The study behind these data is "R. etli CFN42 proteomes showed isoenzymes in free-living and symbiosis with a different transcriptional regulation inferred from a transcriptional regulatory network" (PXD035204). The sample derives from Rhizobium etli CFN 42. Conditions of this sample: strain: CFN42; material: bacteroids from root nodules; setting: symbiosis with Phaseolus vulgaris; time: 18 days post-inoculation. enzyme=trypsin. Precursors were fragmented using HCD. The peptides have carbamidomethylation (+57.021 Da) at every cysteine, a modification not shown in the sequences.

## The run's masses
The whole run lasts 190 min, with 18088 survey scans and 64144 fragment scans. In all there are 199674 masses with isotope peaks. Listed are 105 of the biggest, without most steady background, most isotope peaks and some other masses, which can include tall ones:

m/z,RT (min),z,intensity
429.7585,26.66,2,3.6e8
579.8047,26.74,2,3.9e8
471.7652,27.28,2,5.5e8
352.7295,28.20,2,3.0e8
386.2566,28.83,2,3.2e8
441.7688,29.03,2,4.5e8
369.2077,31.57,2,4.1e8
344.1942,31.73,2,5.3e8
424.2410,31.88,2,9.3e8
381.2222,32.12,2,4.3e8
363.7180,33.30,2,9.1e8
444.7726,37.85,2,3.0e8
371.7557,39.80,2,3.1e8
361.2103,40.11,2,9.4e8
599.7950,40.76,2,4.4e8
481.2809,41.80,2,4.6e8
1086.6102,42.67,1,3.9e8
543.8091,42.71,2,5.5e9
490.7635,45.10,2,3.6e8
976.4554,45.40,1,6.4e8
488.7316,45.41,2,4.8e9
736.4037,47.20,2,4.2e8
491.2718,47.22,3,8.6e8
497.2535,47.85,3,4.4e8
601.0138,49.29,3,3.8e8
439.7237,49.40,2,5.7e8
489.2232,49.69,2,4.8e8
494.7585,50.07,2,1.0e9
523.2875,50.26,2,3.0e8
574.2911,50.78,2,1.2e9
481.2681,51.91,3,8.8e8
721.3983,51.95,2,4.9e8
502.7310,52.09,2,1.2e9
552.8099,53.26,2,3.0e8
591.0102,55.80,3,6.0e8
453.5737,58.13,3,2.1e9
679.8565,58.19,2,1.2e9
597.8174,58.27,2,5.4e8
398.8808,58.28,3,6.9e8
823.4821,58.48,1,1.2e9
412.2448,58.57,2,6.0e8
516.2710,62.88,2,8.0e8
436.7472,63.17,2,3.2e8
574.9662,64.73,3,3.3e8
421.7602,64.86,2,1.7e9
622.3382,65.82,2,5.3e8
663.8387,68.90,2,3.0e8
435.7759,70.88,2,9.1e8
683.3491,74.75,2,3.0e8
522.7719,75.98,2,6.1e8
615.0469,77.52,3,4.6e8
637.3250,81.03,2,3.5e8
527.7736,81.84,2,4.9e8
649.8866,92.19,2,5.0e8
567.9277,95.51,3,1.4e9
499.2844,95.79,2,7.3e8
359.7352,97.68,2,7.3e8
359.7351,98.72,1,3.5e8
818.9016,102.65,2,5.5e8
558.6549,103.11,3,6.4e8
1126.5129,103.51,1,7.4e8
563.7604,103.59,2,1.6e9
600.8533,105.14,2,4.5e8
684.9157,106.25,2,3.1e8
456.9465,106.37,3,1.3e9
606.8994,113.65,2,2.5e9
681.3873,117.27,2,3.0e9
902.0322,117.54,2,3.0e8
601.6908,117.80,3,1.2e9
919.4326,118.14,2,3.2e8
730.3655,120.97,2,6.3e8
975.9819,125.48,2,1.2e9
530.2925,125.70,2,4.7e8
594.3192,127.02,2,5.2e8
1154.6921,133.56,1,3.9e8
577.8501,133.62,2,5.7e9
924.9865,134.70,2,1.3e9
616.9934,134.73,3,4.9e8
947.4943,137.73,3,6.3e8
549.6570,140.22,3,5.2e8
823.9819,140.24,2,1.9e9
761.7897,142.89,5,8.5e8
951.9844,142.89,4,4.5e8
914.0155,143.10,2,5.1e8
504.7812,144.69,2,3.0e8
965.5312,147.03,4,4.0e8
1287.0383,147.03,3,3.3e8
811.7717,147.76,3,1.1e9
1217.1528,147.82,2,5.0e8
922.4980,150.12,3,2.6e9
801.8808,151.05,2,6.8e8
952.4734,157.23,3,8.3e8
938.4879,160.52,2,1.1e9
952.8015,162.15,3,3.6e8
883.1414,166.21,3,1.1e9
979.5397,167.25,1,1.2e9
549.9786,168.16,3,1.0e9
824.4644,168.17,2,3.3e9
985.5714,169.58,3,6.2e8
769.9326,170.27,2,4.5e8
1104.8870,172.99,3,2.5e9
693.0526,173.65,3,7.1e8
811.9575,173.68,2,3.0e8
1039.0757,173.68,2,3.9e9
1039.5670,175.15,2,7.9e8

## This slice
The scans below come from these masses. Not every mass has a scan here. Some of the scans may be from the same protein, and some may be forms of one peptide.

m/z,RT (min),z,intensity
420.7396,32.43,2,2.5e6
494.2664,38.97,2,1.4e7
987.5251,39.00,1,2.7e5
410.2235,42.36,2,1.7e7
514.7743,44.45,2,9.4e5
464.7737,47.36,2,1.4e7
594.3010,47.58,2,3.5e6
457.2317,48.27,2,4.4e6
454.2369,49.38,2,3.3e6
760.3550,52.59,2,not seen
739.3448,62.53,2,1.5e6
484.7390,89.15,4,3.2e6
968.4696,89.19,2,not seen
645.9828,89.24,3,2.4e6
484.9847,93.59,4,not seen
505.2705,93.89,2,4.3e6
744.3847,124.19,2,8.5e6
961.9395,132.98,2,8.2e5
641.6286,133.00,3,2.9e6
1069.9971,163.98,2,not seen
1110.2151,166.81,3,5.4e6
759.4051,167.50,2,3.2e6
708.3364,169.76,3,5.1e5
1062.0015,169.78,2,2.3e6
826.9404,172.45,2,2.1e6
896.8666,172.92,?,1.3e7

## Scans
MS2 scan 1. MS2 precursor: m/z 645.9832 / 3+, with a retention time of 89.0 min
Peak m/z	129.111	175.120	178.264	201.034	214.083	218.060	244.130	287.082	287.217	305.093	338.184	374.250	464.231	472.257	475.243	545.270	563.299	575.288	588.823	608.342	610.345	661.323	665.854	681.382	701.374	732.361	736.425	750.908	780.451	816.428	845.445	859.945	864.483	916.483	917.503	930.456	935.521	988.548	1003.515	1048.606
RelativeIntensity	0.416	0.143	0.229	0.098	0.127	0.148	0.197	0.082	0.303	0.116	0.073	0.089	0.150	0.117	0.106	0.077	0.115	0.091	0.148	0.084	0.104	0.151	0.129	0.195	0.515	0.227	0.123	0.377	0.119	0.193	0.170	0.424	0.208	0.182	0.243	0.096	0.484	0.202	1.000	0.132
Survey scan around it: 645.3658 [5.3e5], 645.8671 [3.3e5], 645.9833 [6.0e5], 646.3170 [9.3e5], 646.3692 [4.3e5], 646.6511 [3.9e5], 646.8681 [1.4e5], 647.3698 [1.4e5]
Assignment: GCSMVADQVAHVAHLNAR
Assignment confidence: very high, 99%
Protein: Hypothetical conserved protein (RHE_CH02559, Q2K753)
Interpreted peaks: y1 (175.120), b2 (218.060), b3-H2O (287.082), b3 (305.093), y11^2+ (608.342), y5 (610.345), y12^2+ (665.854), y6 (681.382), y13^2+ (701.374), y14^2+ (750.908), y7 (780.451), y15^2+ (816.428), y16^2+ (859.945), y8 (917.503), y9 (988.548)

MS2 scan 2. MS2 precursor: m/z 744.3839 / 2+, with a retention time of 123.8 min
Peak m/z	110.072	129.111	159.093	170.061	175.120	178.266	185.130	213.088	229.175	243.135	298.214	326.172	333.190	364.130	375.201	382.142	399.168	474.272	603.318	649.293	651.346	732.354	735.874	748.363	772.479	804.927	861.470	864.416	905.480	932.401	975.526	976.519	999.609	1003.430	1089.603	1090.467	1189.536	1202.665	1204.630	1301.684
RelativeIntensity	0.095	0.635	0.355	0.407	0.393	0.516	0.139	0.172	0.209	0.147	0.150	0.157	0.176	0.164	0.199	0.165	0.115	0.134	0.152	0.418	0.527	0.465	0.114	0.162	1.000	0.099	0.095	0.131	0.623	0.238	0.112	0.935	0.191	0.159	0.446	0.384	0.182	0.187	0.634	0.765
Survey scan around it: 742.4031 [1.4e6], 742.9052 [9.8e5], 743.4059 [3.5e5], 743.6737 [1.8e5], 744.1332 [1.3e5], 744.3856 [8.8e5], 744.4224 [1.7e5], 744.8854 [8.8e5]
Assignment: LAIVSAGYADGYMR with an M+1 precursor
Assignment confidence: high, 85%
Protein: Alanine racemase (alr, A0AAN1EJG2)
Interpreted peaks: y1 (175.120), b2 (185.130), b3 (298.214), y8 (932.401), y9 (1003.430), y10 (1090.467), y11 (1189.536)

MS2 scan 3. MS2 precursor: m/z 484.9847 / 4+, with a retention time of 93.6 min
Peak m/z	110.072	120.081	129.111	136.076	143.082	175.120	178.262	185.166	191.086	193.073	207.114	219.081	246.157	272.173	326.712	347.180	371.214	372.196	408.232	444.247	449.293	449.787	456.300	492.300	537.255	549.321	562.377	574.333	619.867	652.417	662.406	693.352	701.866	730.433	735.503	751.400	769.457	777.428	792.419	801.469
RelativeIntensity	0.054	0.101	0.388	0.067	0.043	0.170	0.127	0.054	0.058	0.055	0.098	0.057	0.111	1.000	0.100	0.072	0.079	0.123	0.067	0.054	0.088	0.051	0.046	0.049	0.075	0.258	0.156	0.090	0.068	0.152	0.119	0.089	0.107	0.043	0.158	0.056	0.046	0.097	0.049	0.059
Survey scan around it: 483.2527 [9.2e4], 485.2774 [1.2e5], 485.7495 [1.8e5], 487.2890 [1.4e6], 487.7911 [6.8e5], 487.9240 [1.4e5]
Assignment: unidentified

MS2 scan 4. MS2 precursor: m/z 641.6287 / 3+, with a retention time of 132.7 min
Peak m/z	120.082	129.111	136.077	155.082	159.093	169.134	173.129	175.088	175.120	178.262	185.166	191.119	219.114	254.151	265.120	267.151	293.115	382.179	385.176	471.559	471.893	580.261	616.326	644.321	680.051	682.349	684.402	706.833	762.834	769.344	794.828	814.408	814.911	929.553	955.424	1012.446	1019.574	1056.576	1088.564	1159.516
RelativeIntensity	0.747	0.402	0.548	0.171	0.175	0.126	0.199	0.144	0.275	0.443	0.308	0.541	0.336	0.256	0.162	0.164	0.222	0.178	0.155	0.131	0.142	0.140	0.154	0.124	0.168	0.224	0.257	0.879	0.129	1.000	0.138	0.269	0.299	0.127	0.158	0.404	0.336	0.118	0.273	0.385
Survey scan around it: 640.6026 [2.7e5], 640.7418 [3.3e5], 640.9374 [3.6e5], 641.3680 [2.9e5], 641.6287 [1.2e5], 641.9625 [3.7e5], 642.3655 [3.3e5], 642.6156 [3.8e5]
Assignment: AFYEPGVFGWPEHACR
Assignment confidence: very high, 99%
Protein: Hypothetical conserved protein (RHE_CH02559, Q2K753)
Interpreted peaks: imm. F (120.082), imm. Y (136.077), int(PG) (155.082), imm. W (159.093), y1 (175.120), a2 (191.119), b2 (219.114), int(PGV) (254.151), int(YE-CO) (265.120), int(YE) (293.115), b3 (382.179), y6^2+ (385.176), y9^2+ (580.261), int(PGVFGW) (644.321), y12^2+ (706.833), y13-NH3^2+ (762.834), y6 (769.344), y7 (955.424), y8 (1012.446), y9 (1159.516)

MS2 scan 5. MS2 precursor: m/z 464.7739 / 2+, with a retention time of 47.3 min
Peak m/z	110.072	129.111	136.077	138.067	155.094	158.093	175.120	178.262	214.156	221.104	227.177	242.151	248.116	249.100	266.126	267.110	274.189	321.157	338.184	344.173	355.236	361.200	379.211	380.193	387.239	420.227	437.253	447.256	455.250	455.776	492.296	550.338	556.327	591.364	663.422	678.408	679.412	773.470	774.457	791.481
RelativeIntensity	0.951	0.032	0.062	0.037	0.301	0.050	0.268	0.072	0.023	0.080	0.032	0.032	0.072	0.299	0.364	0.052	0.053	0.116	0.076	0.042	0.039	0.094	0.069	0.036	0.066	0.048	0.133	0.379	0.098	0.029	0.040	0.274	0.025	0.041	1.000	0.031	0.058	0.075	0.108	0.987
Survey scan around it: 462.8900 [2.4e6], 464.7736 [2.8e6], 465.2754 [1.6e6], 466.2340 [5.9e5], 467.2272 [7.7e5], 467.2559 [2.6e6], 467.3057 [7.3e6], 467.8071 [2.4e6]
Assignment: HQLIVYR
Assignment confidence: very high, 99%
Protein: Hypothetical conserved protein (RHE_CH02559, Q2K753)
Interpreted peaks: imm. H (110.072), imm. Y (136.077), y1-NH3 (158.093), y1 (175.120), int(QL-CO) (214.156), int(LI) (227.177), int(QL) (242.151), b2-H2O (248.116), b2-NH3 (249.100), b2 (266.126), y2-NH3 (321.157), y2 (338.184), int(QLI) (355.236), b3-H2O (361.200), b3 (379.211), y3-NH3 (420.227), y3 (437.253), b4 (492.296), y4 (550.338), b5 (591.364), y5 (663.422), y6-NH3 (774.457), y6 (791.481)

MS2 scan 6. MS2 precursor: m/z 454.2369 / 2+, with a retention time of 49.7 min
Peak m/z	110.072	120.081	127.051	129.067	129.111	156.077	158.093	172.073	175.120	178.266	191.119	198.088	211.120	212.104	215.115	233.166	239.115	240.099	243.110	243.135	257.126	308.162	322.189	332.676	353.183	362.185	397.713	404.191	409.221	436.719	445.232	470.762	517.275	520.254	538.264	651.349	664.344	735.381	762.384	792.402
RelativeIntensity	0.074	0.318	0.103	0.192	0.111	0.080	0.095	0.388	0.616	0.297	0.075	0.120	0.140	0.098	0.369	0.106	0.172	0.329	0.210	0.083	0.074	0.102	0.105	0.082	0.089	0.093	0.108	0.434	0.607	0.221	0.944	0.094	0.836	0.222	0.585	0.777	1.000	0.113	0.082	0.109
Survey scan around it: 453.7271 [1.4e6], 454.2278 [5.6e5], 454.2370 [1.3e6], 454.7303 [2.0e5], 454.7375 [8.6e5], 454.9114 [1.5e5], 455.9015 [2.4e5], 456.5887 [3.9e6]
Assignment: QQLESFR
Assignment confidence: very high, 99%
Protein: Alanine racemase (alr, A0AAN1EJG2)
Interpreted peaks: imm. F (120.081), y1-NH3 (158.093), y1 (175.120), b2-H2O (239.115), b2-NH3 (240.099), int(LE) (243.135), b2 (257.126), y2 (322.189), b3-NH3 (353.183), y3 (409.221), p-H2O^2+ (445.232), y4-H2O (520.254), y4 (538.264), y5 (651.349), y6-NH3 (762.384)
Likely co-fragmented peptide: GGGAFLNDR [z=2] - b3 (172.073), b4 (243.110), y3 (404.191), y4 (517.275), y5 (664.344), y6 (735.381), y7 (792.402)

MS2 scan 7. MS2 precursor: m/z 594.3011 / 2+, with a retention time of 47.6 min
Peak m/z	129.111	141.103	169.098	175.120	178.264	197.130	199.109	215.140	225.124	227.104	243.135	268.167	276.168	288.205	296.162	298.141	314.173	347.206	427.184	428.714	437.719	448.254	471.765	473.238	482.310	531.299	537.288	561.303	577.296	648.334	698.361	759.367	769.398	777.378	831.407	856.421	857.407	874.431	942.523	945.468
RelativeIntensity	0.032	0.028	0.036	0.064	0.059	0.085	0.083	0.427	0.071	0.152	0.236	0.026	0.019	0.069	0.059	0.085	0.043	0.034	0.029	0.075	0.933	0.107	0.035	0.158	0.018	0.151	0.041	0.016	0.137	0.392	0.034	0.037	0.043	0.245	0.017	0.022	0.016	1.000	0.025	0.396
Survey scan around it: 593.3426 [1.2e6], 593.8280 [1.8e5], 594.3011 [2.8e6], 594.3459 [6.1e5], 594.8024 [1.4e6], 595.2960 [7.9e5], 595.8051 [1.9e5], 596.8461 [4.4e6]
Assignment: EIAPEAETATR
Assignment confidence: very high, 99%
Protein: Probable protein secretion protein, HlyD family (RHE_PF00285, Q2JZ11)
Interpreted peaks: int(AP-CO) (141.103), int(AP) (169.098), y1 (175.120), int(PE-CO) (199.109), a2 (215.140), b2-H2O (225.124), int(PE) (227.104), b2 (243.135), y2 (276.168), b3-H2O (296.162), int(APE) (298.141), b3 (314.173), y3 (347.206), int(PEAE) (427.184), y8-H2O^2+ (428.714), y8^2+ (437.719), y4 (448.254), y9^2+ (473.238), y5 (577.296), y6 (648.334), y7-H2O (759.367), y7 (777.378), y8-H2O (856.421), y8-NH3 (857.407), y8 (874.431), y9 (945.468)

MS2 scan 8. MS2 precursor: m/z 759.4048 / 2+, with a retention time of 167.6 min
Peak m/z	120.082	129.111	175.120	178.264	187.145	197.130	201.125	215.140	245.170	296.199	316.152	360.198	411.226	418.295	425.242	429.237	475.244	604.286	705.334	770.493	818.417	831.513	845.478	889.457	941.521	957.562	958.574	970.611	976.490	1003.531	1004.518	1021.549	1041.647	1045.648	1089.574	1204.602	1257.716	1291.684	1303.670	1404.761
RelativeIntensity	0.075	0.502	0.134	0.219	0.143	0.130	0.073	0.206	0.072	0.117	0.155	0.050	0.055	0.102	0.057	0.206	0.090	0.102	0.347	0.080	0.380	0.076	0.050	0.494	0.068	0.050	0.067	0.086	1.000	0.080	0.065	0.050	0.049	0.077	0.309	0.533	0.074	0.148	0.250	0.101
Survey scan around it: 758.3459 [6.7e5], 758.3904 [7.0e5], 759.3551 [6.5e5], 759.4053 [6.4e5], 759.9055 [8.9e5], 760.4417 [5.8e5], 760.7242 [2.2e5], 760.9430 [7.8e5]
Assignment: LTVDLSALTENWR
Assignment confidence: very high, 99%
Protein: Alanine racemase (alr, A0AAN1EJG2)
Interpreted peaks: y1 (175.120), a2 (187.145), b2-H2O (197.130), int(TV) (201.125), b2 (215.140), b3-H2O (296.199), int(TVD) (316.152), b4-H2O (411.226), b4 (429.237), y3 (475.244), y4 (604.286), y5 (705.334), y6 (818.417), y7 (889.457), y8 (976.490), y9 (1089.574), y10 (1204.602), y11 (1303.670)

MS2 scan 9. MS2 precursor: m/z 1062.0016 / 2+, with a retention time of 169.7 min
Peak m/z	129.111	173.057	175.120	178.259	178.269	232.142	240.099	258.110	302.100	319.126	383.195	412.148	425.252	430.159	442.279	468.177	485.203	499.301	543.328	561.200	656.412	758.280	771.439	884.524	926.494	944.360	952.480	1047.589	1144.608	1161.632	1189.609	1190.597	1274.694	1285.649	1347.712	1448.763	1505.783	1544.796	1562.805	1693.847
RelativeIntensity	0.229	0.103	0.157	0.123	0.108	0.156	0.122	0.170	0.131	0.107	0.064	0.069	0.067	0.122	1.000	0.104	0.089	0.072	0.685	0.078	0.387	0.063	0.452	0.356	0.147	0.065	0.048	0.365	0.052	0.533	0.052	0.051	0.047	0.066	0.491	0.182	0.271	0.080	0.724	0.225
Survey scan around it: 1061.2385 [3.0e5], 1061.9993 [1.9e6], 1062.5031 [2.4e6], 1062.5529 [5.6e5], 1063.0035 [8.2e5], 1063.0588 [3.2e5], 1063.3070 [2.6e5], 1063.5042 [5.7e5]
Assignment: GDEQMGGTWNYLDITPLGR
Assignment confidence: very high, 99%
Protein: Hypothetical conserved protein (RHE_CH02559, Q2K753)
Interpreted peaks: b2 (173.057), y1 (175.120), y2 (232.142), int(EQ-H2O) (240.099), int(EQ) (258.110), b3 (302.100), b4-H2O (412.148), y4-NH3 (425.252), b4 (430.159), y4 (442.279), y5 (543.328), b5 (561.200), y6 (656.412), b8-H2O (758.280), y7 (771.439), y8 (884.524), b9-H2O (944.360), y9 (1047.589), y10-NH3 (1144.608), y10 (1161.632), y11 (1347.712), y12 (1448.763), y13 (1505.783), y14-H2O (1544.796), y14 (1562.805), y15 (1693.847)

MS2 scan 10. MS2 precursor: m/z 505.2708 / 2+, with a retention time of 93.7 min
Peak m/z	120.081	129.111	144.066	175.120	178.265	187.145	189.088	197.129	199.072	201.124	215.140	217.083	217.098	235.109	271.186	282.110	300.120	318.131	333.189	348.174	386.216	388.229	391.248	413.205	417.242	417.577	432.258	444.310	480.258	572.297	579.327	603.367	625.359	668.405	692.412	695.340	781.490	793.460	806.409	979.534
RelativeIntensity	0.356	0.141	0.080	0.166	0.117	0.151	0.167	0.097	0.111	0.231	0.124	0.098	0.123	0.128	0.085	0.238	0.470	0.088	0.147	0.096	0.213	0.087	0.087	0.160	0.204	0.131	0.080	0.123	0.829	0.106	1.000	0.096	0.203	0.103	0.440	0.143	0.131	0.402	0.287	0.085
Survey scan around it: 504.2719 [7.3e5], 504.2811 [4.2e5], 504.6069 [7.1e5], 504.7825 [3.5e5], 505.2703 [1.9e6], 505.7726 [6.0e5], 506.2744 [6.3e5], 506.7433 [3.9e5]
Assignment: DTTLVFASR
Assignment confidence: very high, 99%
Protein: Hypothetical conserved protein (RHE_CH02559, Q2K753)
Interpreted peaks: imm. F (120.081), y1 (175.120), int(TL-CO) (187.145), a2 (189.088), int(TL-H2O) (197.129), b2-H2O (199.072), int(TL) (215.140), b2 (217.083), b3-H2O (300.120), b3 (318.131), y3 (333.189), y7-H2O^2+ (388.229), b4-H2O (413.205), y4 (480.258), y5 (579.327), y6 (692.412), y7 (793.460)

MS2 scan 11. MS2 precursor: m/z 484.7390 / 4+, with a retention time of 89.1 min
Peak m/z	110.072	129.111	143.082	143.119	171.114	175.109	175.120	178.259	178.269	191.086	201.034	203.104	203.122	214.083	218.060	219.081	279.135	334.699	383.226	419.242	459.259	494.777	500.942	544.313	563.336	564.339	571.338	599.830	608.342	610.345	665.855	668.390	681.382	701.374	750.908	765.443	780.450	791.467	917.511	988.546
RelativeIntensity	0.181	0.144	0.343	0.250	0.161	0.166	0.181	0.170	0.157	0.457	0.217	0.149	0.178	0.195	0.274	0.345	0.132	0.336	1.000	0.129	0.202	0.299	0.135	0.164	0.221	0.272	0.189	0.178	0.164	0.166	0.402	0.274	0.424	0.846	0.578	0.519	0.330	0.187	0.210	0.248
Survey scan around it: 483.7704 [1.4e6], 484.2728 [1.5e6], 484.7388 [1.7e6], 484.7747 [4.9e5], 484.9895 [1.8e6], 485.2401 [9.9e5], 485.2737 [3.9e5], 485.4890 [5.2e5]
Same neutral mass as scan 1, in a different charge state and at about the same time. Shared peaks include that scan's y6, y7, y8, y9, y11^2+, y12^2+, y13^2+ and y14^2+.
Assignment: GCSMVADQVAHVAHLNAR
Assignment confidence: very high, 99%
Protein: Hypothetical conserved protein (RHE_CH02559, Q2K753)
Interpreted peaks: imm. H (110.072), int(VA-CO) (143.119), int(VA) (171.114), y1 (175.120), int(SM-CO) (191.086), b2 (218.060), int(SM) (219.081), y8^2+ (459.259), y9^2+ (494.777), y14^3+ (500.942), y10^2+ (544.313), y11-NH3^2+ (599.830), y11^2+ (608.342), y5 (610.345), y12^2+ (665.855), y6 (681.382), y13^2+ (701.374), y14^2+ (750.908), y7 (780.450), y8 (917.511), y9 (988.546)

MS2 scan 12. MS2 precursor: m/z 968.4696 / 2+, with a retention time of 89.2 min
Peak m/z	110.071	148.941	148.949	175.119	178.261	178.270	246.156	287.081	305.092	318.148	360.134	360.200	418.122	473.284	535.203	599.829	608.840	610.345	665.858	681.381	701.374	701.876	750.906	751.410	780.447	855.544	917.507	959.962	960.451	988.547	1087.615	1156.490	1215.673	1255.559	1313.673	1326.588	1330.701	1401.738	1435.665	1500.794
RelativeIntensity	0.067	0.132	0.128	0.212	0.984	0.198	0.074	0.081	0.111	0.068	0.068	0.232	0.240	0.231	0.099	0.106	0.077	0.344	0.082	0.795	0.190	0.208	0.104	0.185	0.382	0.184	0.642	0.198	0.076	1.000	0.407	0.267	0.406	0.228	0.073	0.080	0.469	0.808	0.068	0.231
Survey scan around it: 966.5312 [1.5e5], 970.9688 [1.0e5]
The same neutral mass as scan 11, at another charge and at about the same time. Shared peaks include that scan's y5, y6, y7, y8, y9, y12^2+, y13^2+ and y14^2+.
Assignment: GCSMVADQVAHVAHLNAR
Assignment confidence: very high, 99%
Protein: Hypothetical conserved protein (RHE_CH02559, Q2K753)
Interpreted peaks: imm. H (110.071), y1 (175.119), y2 (246.156), b3-H2O (287.081), b3 (305.092), int(SMV) (318.148), y3 (360.200), b4-H2O (418.122), y4 (473.284), b5 (535.203), y11-NH3^2+ (599.829), y5 (610.345), y12^2+ (665.858), y6 (681.381), y13^2+ (701.374), y13^2+ iso1 (701.876), y14^2+ (750.906), y14^2+ iso1 (751.410), y7 (780.447), y8 (917.507), p-NH3^2+ (959.962), y9 (988.547), y10 (1087.615), b11 (1156.490), y11 (1215.673), b12 (1255.559), y12-NH3 (1313.673), b13 (1326.588), y12 (1330.701), y13 (1401.738), y14 (1500.794)

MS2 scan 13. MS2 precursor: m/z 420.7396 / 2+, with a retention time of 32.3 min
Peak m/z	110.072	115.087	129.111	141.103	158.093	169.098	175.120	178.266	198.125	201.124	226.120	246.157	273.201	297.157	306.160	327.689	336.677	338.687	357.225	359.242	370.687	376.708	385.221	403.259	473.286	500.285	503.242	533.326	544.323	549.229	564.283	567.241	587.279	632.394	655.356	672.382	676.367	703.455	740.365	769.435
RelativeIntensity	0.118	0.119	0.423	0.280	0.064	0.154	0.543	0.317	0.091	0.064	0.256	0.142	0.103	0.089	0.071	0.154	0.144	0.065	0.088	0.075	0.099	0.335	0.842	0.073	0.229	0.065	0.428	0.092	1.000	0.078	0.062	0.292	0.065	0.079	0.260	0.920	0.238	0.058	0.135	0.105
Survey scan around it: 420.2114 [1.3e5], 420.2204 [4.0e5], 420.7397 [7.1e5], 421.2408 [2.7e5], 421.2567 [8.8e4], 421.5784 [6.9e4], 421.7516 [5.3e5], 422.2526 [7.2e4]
Assignment: APQANIAR
Assignment confidence: very high, 99%
Protein: Hypothetical conserved protein (RHE_CH02559, Q2K753)
Interpreted peaks: a2 (141.103), y1-NH3 (158.093), b2 (169.098), y1 (175.120), int(PQ-CO) (198.125), int(PQ) (226.120), y2 (246.157), b3 (297.157), y3 (359.242), y7-NH3^2+ (376.708), y7^2+ (385.221), y4 (473.286), y5 (544.323), y6-NH3 (655.356), y6 (672.382), y7 (769.435)

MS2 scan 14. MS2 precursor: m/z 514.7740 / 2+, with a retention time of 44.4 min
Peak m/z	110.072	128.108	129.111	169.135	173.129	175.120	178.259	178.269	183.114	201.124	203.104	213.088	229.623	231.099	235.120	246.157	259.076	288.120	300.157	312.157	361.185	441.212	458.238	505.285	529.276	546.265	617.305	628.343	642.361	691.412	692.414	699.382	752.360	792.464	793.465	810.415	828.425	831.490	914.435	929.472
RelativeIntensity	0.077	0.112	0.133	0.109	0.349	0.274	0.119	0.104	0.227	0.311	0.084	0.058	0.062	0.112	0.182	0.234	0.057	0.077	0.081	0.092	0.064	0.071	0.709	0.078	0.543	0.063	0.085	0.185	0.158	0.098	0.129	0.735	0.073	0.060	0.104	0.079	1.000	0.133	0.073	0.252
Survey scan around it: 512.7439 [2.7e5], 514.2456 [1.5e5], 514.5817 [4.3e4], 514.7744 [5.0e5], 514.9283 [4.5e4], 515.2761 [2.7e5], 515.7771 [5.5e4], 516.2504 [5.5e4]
Assignment: VTEGLAPGER
Assignment confidence: very high, 99%
Protein: Probable protein secretion protein, HlyD family (RHE_PF00285, Q2JZ11)
Interpreted peaks: a2 (173.129), y1 (175.120), b2-H2O (183.114), b2 (201.124), int(TE-CO) (203.104), int(TE-H2O) (213.088), int(TE) (231.099), int(TEG) (288.120), int(EGL) (300.157), b3-H2O (312.157), y3 (361.185), y4-NH3 (441.212), y4 (458.238), y5 (529.276), y6 (642.361), y7 (699.382), y8-H2O (810.415), y8 (828.425), y9 (929.472)

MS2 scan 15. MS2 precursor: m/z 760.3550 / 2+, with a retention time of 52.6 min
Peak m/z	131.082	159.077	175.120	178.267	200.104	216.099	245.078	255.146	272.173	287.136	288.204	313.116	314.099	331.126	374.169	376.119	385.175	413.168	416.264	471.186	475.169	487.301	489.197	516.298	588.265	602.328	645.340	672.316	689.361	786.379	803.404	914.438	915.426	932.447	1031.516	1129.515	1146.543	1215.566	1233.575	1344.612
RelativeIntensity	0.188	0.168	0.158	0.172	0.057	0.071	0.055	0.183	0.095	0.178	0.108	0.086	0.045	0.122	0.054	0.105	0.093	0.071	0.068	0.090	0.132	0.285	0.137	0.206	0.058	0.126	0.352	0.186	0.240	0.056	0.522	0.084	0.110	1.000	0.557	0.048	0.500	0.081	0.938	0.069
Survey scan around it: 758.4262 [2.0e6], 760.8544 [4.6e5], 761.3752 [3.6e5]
Assignment: SAQSDVENSDAQLR
Assignment confidence: very high, 99%
Protein: Probable protein secretion protein, HlyD family (RHE_PF00285, Q2JZ11)
Interpreted peaks: a2 (131.082), b2 (159.077), y1 (175.120), int(AQ) (200.104), int(QS) (216.099), b3 (287.136), y2 (288.204), int(QSD-H2O) (313.116), int(QSD) (331.126), b4 (374.169), y3 (416.264), b5-H2O (471.186), y4 (487.301), b5 (489.197), b6 (588.265), y5 (602.328), y12-H2O^2+ (672.316), y6 (689.361), y7-NH3 (786.379), y7 (803.404), y8-H2O (914.438), y8-NH3 (915.426), y8 (932.447), y9 (1031.516), y10-NH3 (1129.515), y10 (1146.543), y11-H2O (1215.566), y11 (1233.575), y12-NH3 (1344.612)

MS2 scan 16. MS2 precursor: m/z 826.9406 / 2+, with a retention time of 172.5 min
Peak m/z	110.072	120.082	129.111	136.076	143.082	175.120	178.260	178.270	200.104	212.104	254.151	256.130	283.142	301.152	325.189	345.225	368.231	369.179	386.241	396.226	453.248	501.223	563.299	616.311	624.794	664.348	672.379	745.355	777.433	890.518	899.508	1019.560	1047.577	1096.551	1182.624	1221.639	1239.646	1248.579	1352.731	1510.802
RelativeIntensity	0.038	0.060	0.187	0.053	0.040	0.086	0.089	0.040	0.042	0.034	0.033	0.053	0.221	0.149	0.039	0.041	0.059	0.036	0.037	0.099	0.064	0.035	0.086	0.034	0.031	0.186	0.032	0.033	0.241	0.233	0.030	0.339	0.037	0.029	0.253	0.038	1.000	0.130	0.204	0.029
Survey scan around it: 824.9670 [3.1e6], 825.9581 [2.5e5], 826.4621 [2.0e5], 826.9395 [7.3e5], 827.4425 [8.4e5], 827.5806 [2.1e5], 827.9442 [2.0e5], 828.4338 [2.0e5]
Assignment: AAGTIGYEILTSMGLR
Assignment confidence: very high, 99%
Protein: Alanine racemase (alr, A0AAN1EJG2)
Interpreted peaks: imm. Y (136.076), b2 (143.082), y1 (175.120), b3 (200.104), b4-H2O (283.142), b4 (301.152), y3 (345.225), b5-H2O (396.226), b6-H2O (453.248), y5 (563.299), b7-H2O (616.311), y6 (664.348), b8-H2O (745.355), y7 (777.433), y8 (890.518), y9 (1019.560), y10 (1182.624), y11-H2O (1221.639), y11 (1239.646), y12 (1352.731), y14 (1510.802)

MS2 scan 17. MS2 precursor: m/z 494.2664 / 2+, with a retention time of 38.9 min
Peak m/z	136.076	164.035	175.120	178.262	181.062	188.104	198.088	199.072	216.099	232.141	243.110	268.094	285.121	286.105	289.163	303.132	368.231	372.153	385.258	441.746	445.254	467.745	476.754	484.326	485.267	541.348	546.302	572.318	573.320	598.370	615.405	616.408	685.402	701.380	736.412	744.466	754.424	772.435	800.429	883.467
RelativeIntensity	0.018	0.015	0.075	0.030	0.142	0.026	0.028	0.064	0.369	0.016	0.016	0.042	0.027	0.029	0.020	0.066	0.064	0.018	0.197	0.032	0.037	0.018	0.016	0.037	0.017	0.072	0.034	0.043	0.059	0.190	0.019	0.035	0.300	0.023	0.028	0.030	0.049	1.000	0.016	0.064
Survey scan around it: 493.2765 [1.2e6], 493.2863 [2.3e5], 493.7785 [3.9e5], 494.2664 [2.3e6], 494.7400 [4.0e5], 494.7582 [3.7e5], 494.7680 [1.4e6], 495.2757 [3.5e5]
Assignment: SQSSGGVPLR
Assignment confidence: very high, 99%
Protein: Alanine racemase (alr, A0AAN1EJG2)
Interpreted peaks: y1 (175.120), a2 (188.104), b2-H2O (198.088), b2-NH3 (199.072), b2 (216.099), b3-H2O (285.121), b3-NH3 (286.105), b3 (303.132), y3-NH3 (368.231), b4-H2O (372.153), y3 (385.258), y9-H2O^2+ (441.746), y4 (484.326), p-H2O^2+ (485.267), y5 (541.348), y6 (598.370), y7 (685.402), y8-H2O (754.424), y8 (772.435), y9-NH3 (883.467)

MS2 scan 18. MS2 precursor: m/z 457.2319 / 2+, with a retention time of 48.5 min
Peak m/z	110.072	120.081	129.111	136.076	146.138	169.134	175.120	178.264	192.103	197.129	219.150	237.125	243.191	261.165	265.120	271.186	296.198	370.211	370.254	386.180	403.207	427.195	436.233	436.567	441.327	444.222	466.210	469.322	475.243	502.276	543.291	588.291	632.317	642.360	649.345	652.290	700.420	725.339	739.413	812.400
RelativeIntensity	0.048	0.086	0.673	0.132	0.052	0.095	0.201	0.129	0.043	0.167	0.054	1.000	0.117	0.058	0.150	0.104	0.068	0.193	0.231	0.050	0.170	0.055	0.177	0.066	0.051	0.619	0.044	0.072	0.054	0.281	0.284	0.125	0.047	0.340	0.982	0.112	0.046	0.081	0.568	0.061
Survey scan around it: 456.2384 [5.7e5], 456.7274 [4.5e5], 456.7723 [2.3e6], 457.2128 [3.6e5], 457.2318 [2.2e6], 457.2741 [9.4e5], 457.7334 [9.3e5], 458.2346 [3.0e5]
Assignment: TYFVNNR
Assignment confidence: very high, 99%
Protein: Hypothetical conserved protein (RHE_CH02559, Q2K753)
Interpreted peaks: imm. F (120.081), imm. Y (136.076), y1 (175.120), a2 (237.125), b2 (265.120), y3-NH3 (386.180), y3 (403.207), y4 (502.276), y5-NH3 (632.317), y5 (649.345)

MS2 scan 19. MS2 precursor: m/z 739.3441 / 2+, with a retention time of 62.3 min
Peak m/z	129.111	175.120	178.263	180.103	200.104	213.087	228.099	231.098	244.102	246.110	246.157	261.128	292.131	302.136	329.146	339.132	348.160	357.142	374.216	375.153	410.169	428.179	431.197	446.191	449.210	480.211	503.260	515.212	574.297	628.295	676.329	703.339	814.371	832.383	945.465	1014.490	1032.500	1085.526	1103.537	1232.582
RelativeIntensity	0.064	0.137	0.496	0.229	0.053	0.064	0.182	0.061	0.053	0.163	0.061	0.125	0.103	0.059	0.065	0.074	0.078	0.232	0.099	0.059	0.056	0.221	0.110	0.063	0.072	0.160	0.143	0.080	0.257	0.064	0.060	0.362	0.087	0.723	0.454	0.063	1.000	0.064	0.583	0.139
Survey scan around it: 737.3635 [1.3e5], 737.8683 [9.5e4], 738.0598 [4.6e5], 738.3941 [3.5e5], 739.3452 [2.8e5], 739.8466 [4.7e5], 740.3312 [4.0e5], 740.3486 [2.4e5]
Assignment: SGTEASLEEAEQAR
Assignment confidence: very high, 99%
Protein: Probable protein secretion protein, HlyD family (RHE_PF00285, Q2JZ11)
Interpreted peaks: y1 (175.120), int(QA) (200.104), int(TE-H2O) (213.087), b3-H2O (228.099), int(TE) (231.098), b3 (246.110), y2 (246.157), int(TEA) (302.136), int(AEQ) (329.146), b4-H2O (357.142), y3 (374.216), b4 (375.153), b5-H2O (428.179), b5 (446.191), y4 (503.260), b6-H2O (515.212), y5 (574.297), b7-H2O (628.295), y6 (703.339), y7-H2O (814.371), y7 (832.383), y8 (945.465), y9-H2O (1014.490), y9 (1032.500), y10-H2O (1085.526), y10 (1103.537), y11 (1232.582)

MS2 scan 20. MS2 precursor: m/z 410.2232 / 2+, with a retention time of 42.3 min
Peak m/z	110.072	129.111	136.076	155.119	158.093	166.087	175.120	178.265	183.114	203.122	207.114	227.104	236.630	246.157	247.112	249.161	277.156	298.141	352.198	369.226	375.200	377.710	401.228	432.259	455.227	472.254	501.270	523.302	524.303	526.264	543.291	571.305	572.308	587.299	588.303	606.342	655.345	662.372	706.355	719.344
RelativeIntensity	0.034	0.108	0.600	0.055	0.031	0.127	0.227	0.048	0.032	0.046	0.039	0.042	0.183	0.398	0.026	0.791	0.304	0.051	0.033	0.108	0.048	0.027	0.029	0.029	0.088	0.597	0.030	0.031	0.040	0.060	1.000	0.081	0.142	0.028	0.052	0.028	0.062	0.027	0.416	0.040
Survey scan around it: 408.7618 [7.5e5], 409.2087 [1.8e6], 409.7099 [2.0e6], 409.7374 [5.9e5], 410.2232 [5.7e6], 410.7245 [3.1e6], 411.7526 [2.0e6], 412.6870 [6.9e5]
Assignment: LYAPEAR
Assignment confidence: very high, 99%
Protein: Alanine racemase (alr, A0AAN1EJG2)
Interpreted peaks: imm. Y (136.076), y1-NH3 (158.093), y1 (175.120), int(PE) (227.104), y4^2+ (236.630), y2 (246.157), a2 (249.161), b2 (277.156), int(APE) (298.141), y3 (375.200), y4-NH3 (455.227), y4 (472.254), y5-NH3 (526.264), y5 (543.291), y6 (706.355)

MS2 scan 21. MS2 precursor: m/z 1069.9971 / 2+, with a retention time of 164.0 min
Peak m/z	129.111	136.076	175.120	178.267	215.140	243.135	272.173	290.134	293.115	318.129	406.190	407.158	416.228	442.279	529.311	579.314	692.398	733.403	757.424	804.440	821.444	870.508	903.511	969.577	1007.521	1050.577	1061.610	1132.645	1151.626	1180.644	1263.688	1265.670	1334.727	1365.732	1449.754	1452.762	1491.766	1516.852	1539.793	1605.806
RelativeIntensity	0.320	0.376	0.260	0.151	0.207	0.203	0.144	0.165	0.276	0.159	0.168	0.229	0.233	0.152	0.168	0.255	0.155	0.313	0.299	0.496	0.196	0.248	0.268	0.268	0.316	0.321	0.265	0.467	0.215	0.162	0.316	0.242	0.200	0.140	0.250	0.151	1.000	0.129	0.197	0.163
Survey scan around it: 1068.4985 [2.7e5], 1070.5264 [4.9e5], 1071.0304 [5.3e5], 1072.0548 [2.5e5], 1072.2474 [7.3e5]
Assignment: GDEQM[+15.9949]GGTWNYLDITPLGR
Assignment confidence: low, 60%
Protein: Hypothetical conserved protein (RHE_CH02559, Q2K753), if the peptide is right
Interpreted peaks: imm. Y (136.076), y1 (175.120), y4 (442.279)

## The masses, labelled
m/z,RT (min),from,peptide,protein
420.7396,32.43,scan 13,APQANIAR,Hypothetical conserved protein (Q2K753)
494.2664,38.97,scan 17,SQSSGGVPLR,alr
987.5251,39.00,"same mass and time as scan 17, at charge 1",SQSSGGVPLR,alr
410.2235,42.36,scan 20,LYAPEAR,alr
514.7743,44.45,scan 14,VTEGLAPGER,"Probable protein secretion protein, HlyD family (Q2JZ11)"
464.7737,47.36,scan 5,HQLIVYR,Hypothetical conserved protein (Q2K753)
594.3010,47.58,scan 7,EIAPEAETATR,"Probable protein secretion protein, HlyD family (Q2JZ11)"
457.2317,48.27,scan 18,TYFVNNR,Hypothetical conserved protein (Q2K753)
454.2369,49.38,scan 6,QQLESFR,alr
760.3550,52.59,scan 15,SAQSDVENSDAQLR,"Probable protein secretion protein, HlyD family (Q2JZ11)"
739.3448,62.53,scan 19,SGTEASLEEAEQAR,"Probable protein secretion protein, HlyD family (Q2JZ11)"
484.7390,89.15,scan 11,GCSMVADQVAHVAHLNAR,Hypothetical conserved protein (Q2K753)
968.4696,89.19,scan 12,GCSMVADQVAHVAHLNAR,Hypothetical conserved protein (Q2K753)
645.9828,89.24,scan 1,GCSMVADQVAHVAHLNAR,Hypothetical conserved protein (Q2K753)
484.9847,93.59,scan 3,unknown,-
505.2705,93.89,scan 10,DTTLVFASR,Hypothetical conserved protein (Q2K753)
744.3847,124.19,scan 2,LAIVSAGYADGYMR with an M+1 precursor,alr
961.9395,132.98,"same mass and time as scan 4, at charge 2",AFYEPGVFGWPEHACR,Hypothetical conserved protein (Q2K753)
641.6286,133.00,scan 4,AFYEPGVFGWPEHACR,Hypothetical conserved protein (Q2K753)
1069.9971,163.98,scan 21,GDEQM[+15.9949]GGTWNYLDITPLGR (uncertain),"Hypothetical conserved protein (Q2K753), if the peptide is right"
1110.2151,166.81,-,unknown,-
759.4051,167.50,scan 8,LTVDLSALTENWR,alr
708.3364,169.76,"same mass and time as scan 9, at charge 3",GDEQMGGTWNYLDITPLGR,Hypothetical conserved protein (Q2K753)
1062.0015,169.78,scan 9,GDEQMGGTWNYLDITPLGR,Hypothetical conserved protein (Q2K753)
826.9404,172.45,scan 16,AAGTIGYEILTSMGLR,alr
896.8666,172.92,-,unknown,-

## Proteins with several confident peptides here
- Scans 1, 4, 5, 9, 10, 11, 12, 13 and 18: 7 peptides of Hypothetical conserved protein (RHE_CH02559, Q2K753). These scans cover residues 81-138 and 181-206 of its 262 residues. Scan 21 may belong here too.
- Scans 2, 6, 8, 16, 17 and 20: 6 peptides of Alanine racemase (alr, A0AAN1EJG2). These scans cover residues 21-33, 85-91, 189-195, 280-303 and 363-378 of its 387 residues.
- Scans 7, 14, 15 and 19: 4 peptides of Probable protein secretion protein, HlyD family (RHE_PF00285, Q2JZ11). These scans cover residues 100-113, 130-143, 241-251 and 329-338 of its 361 residues.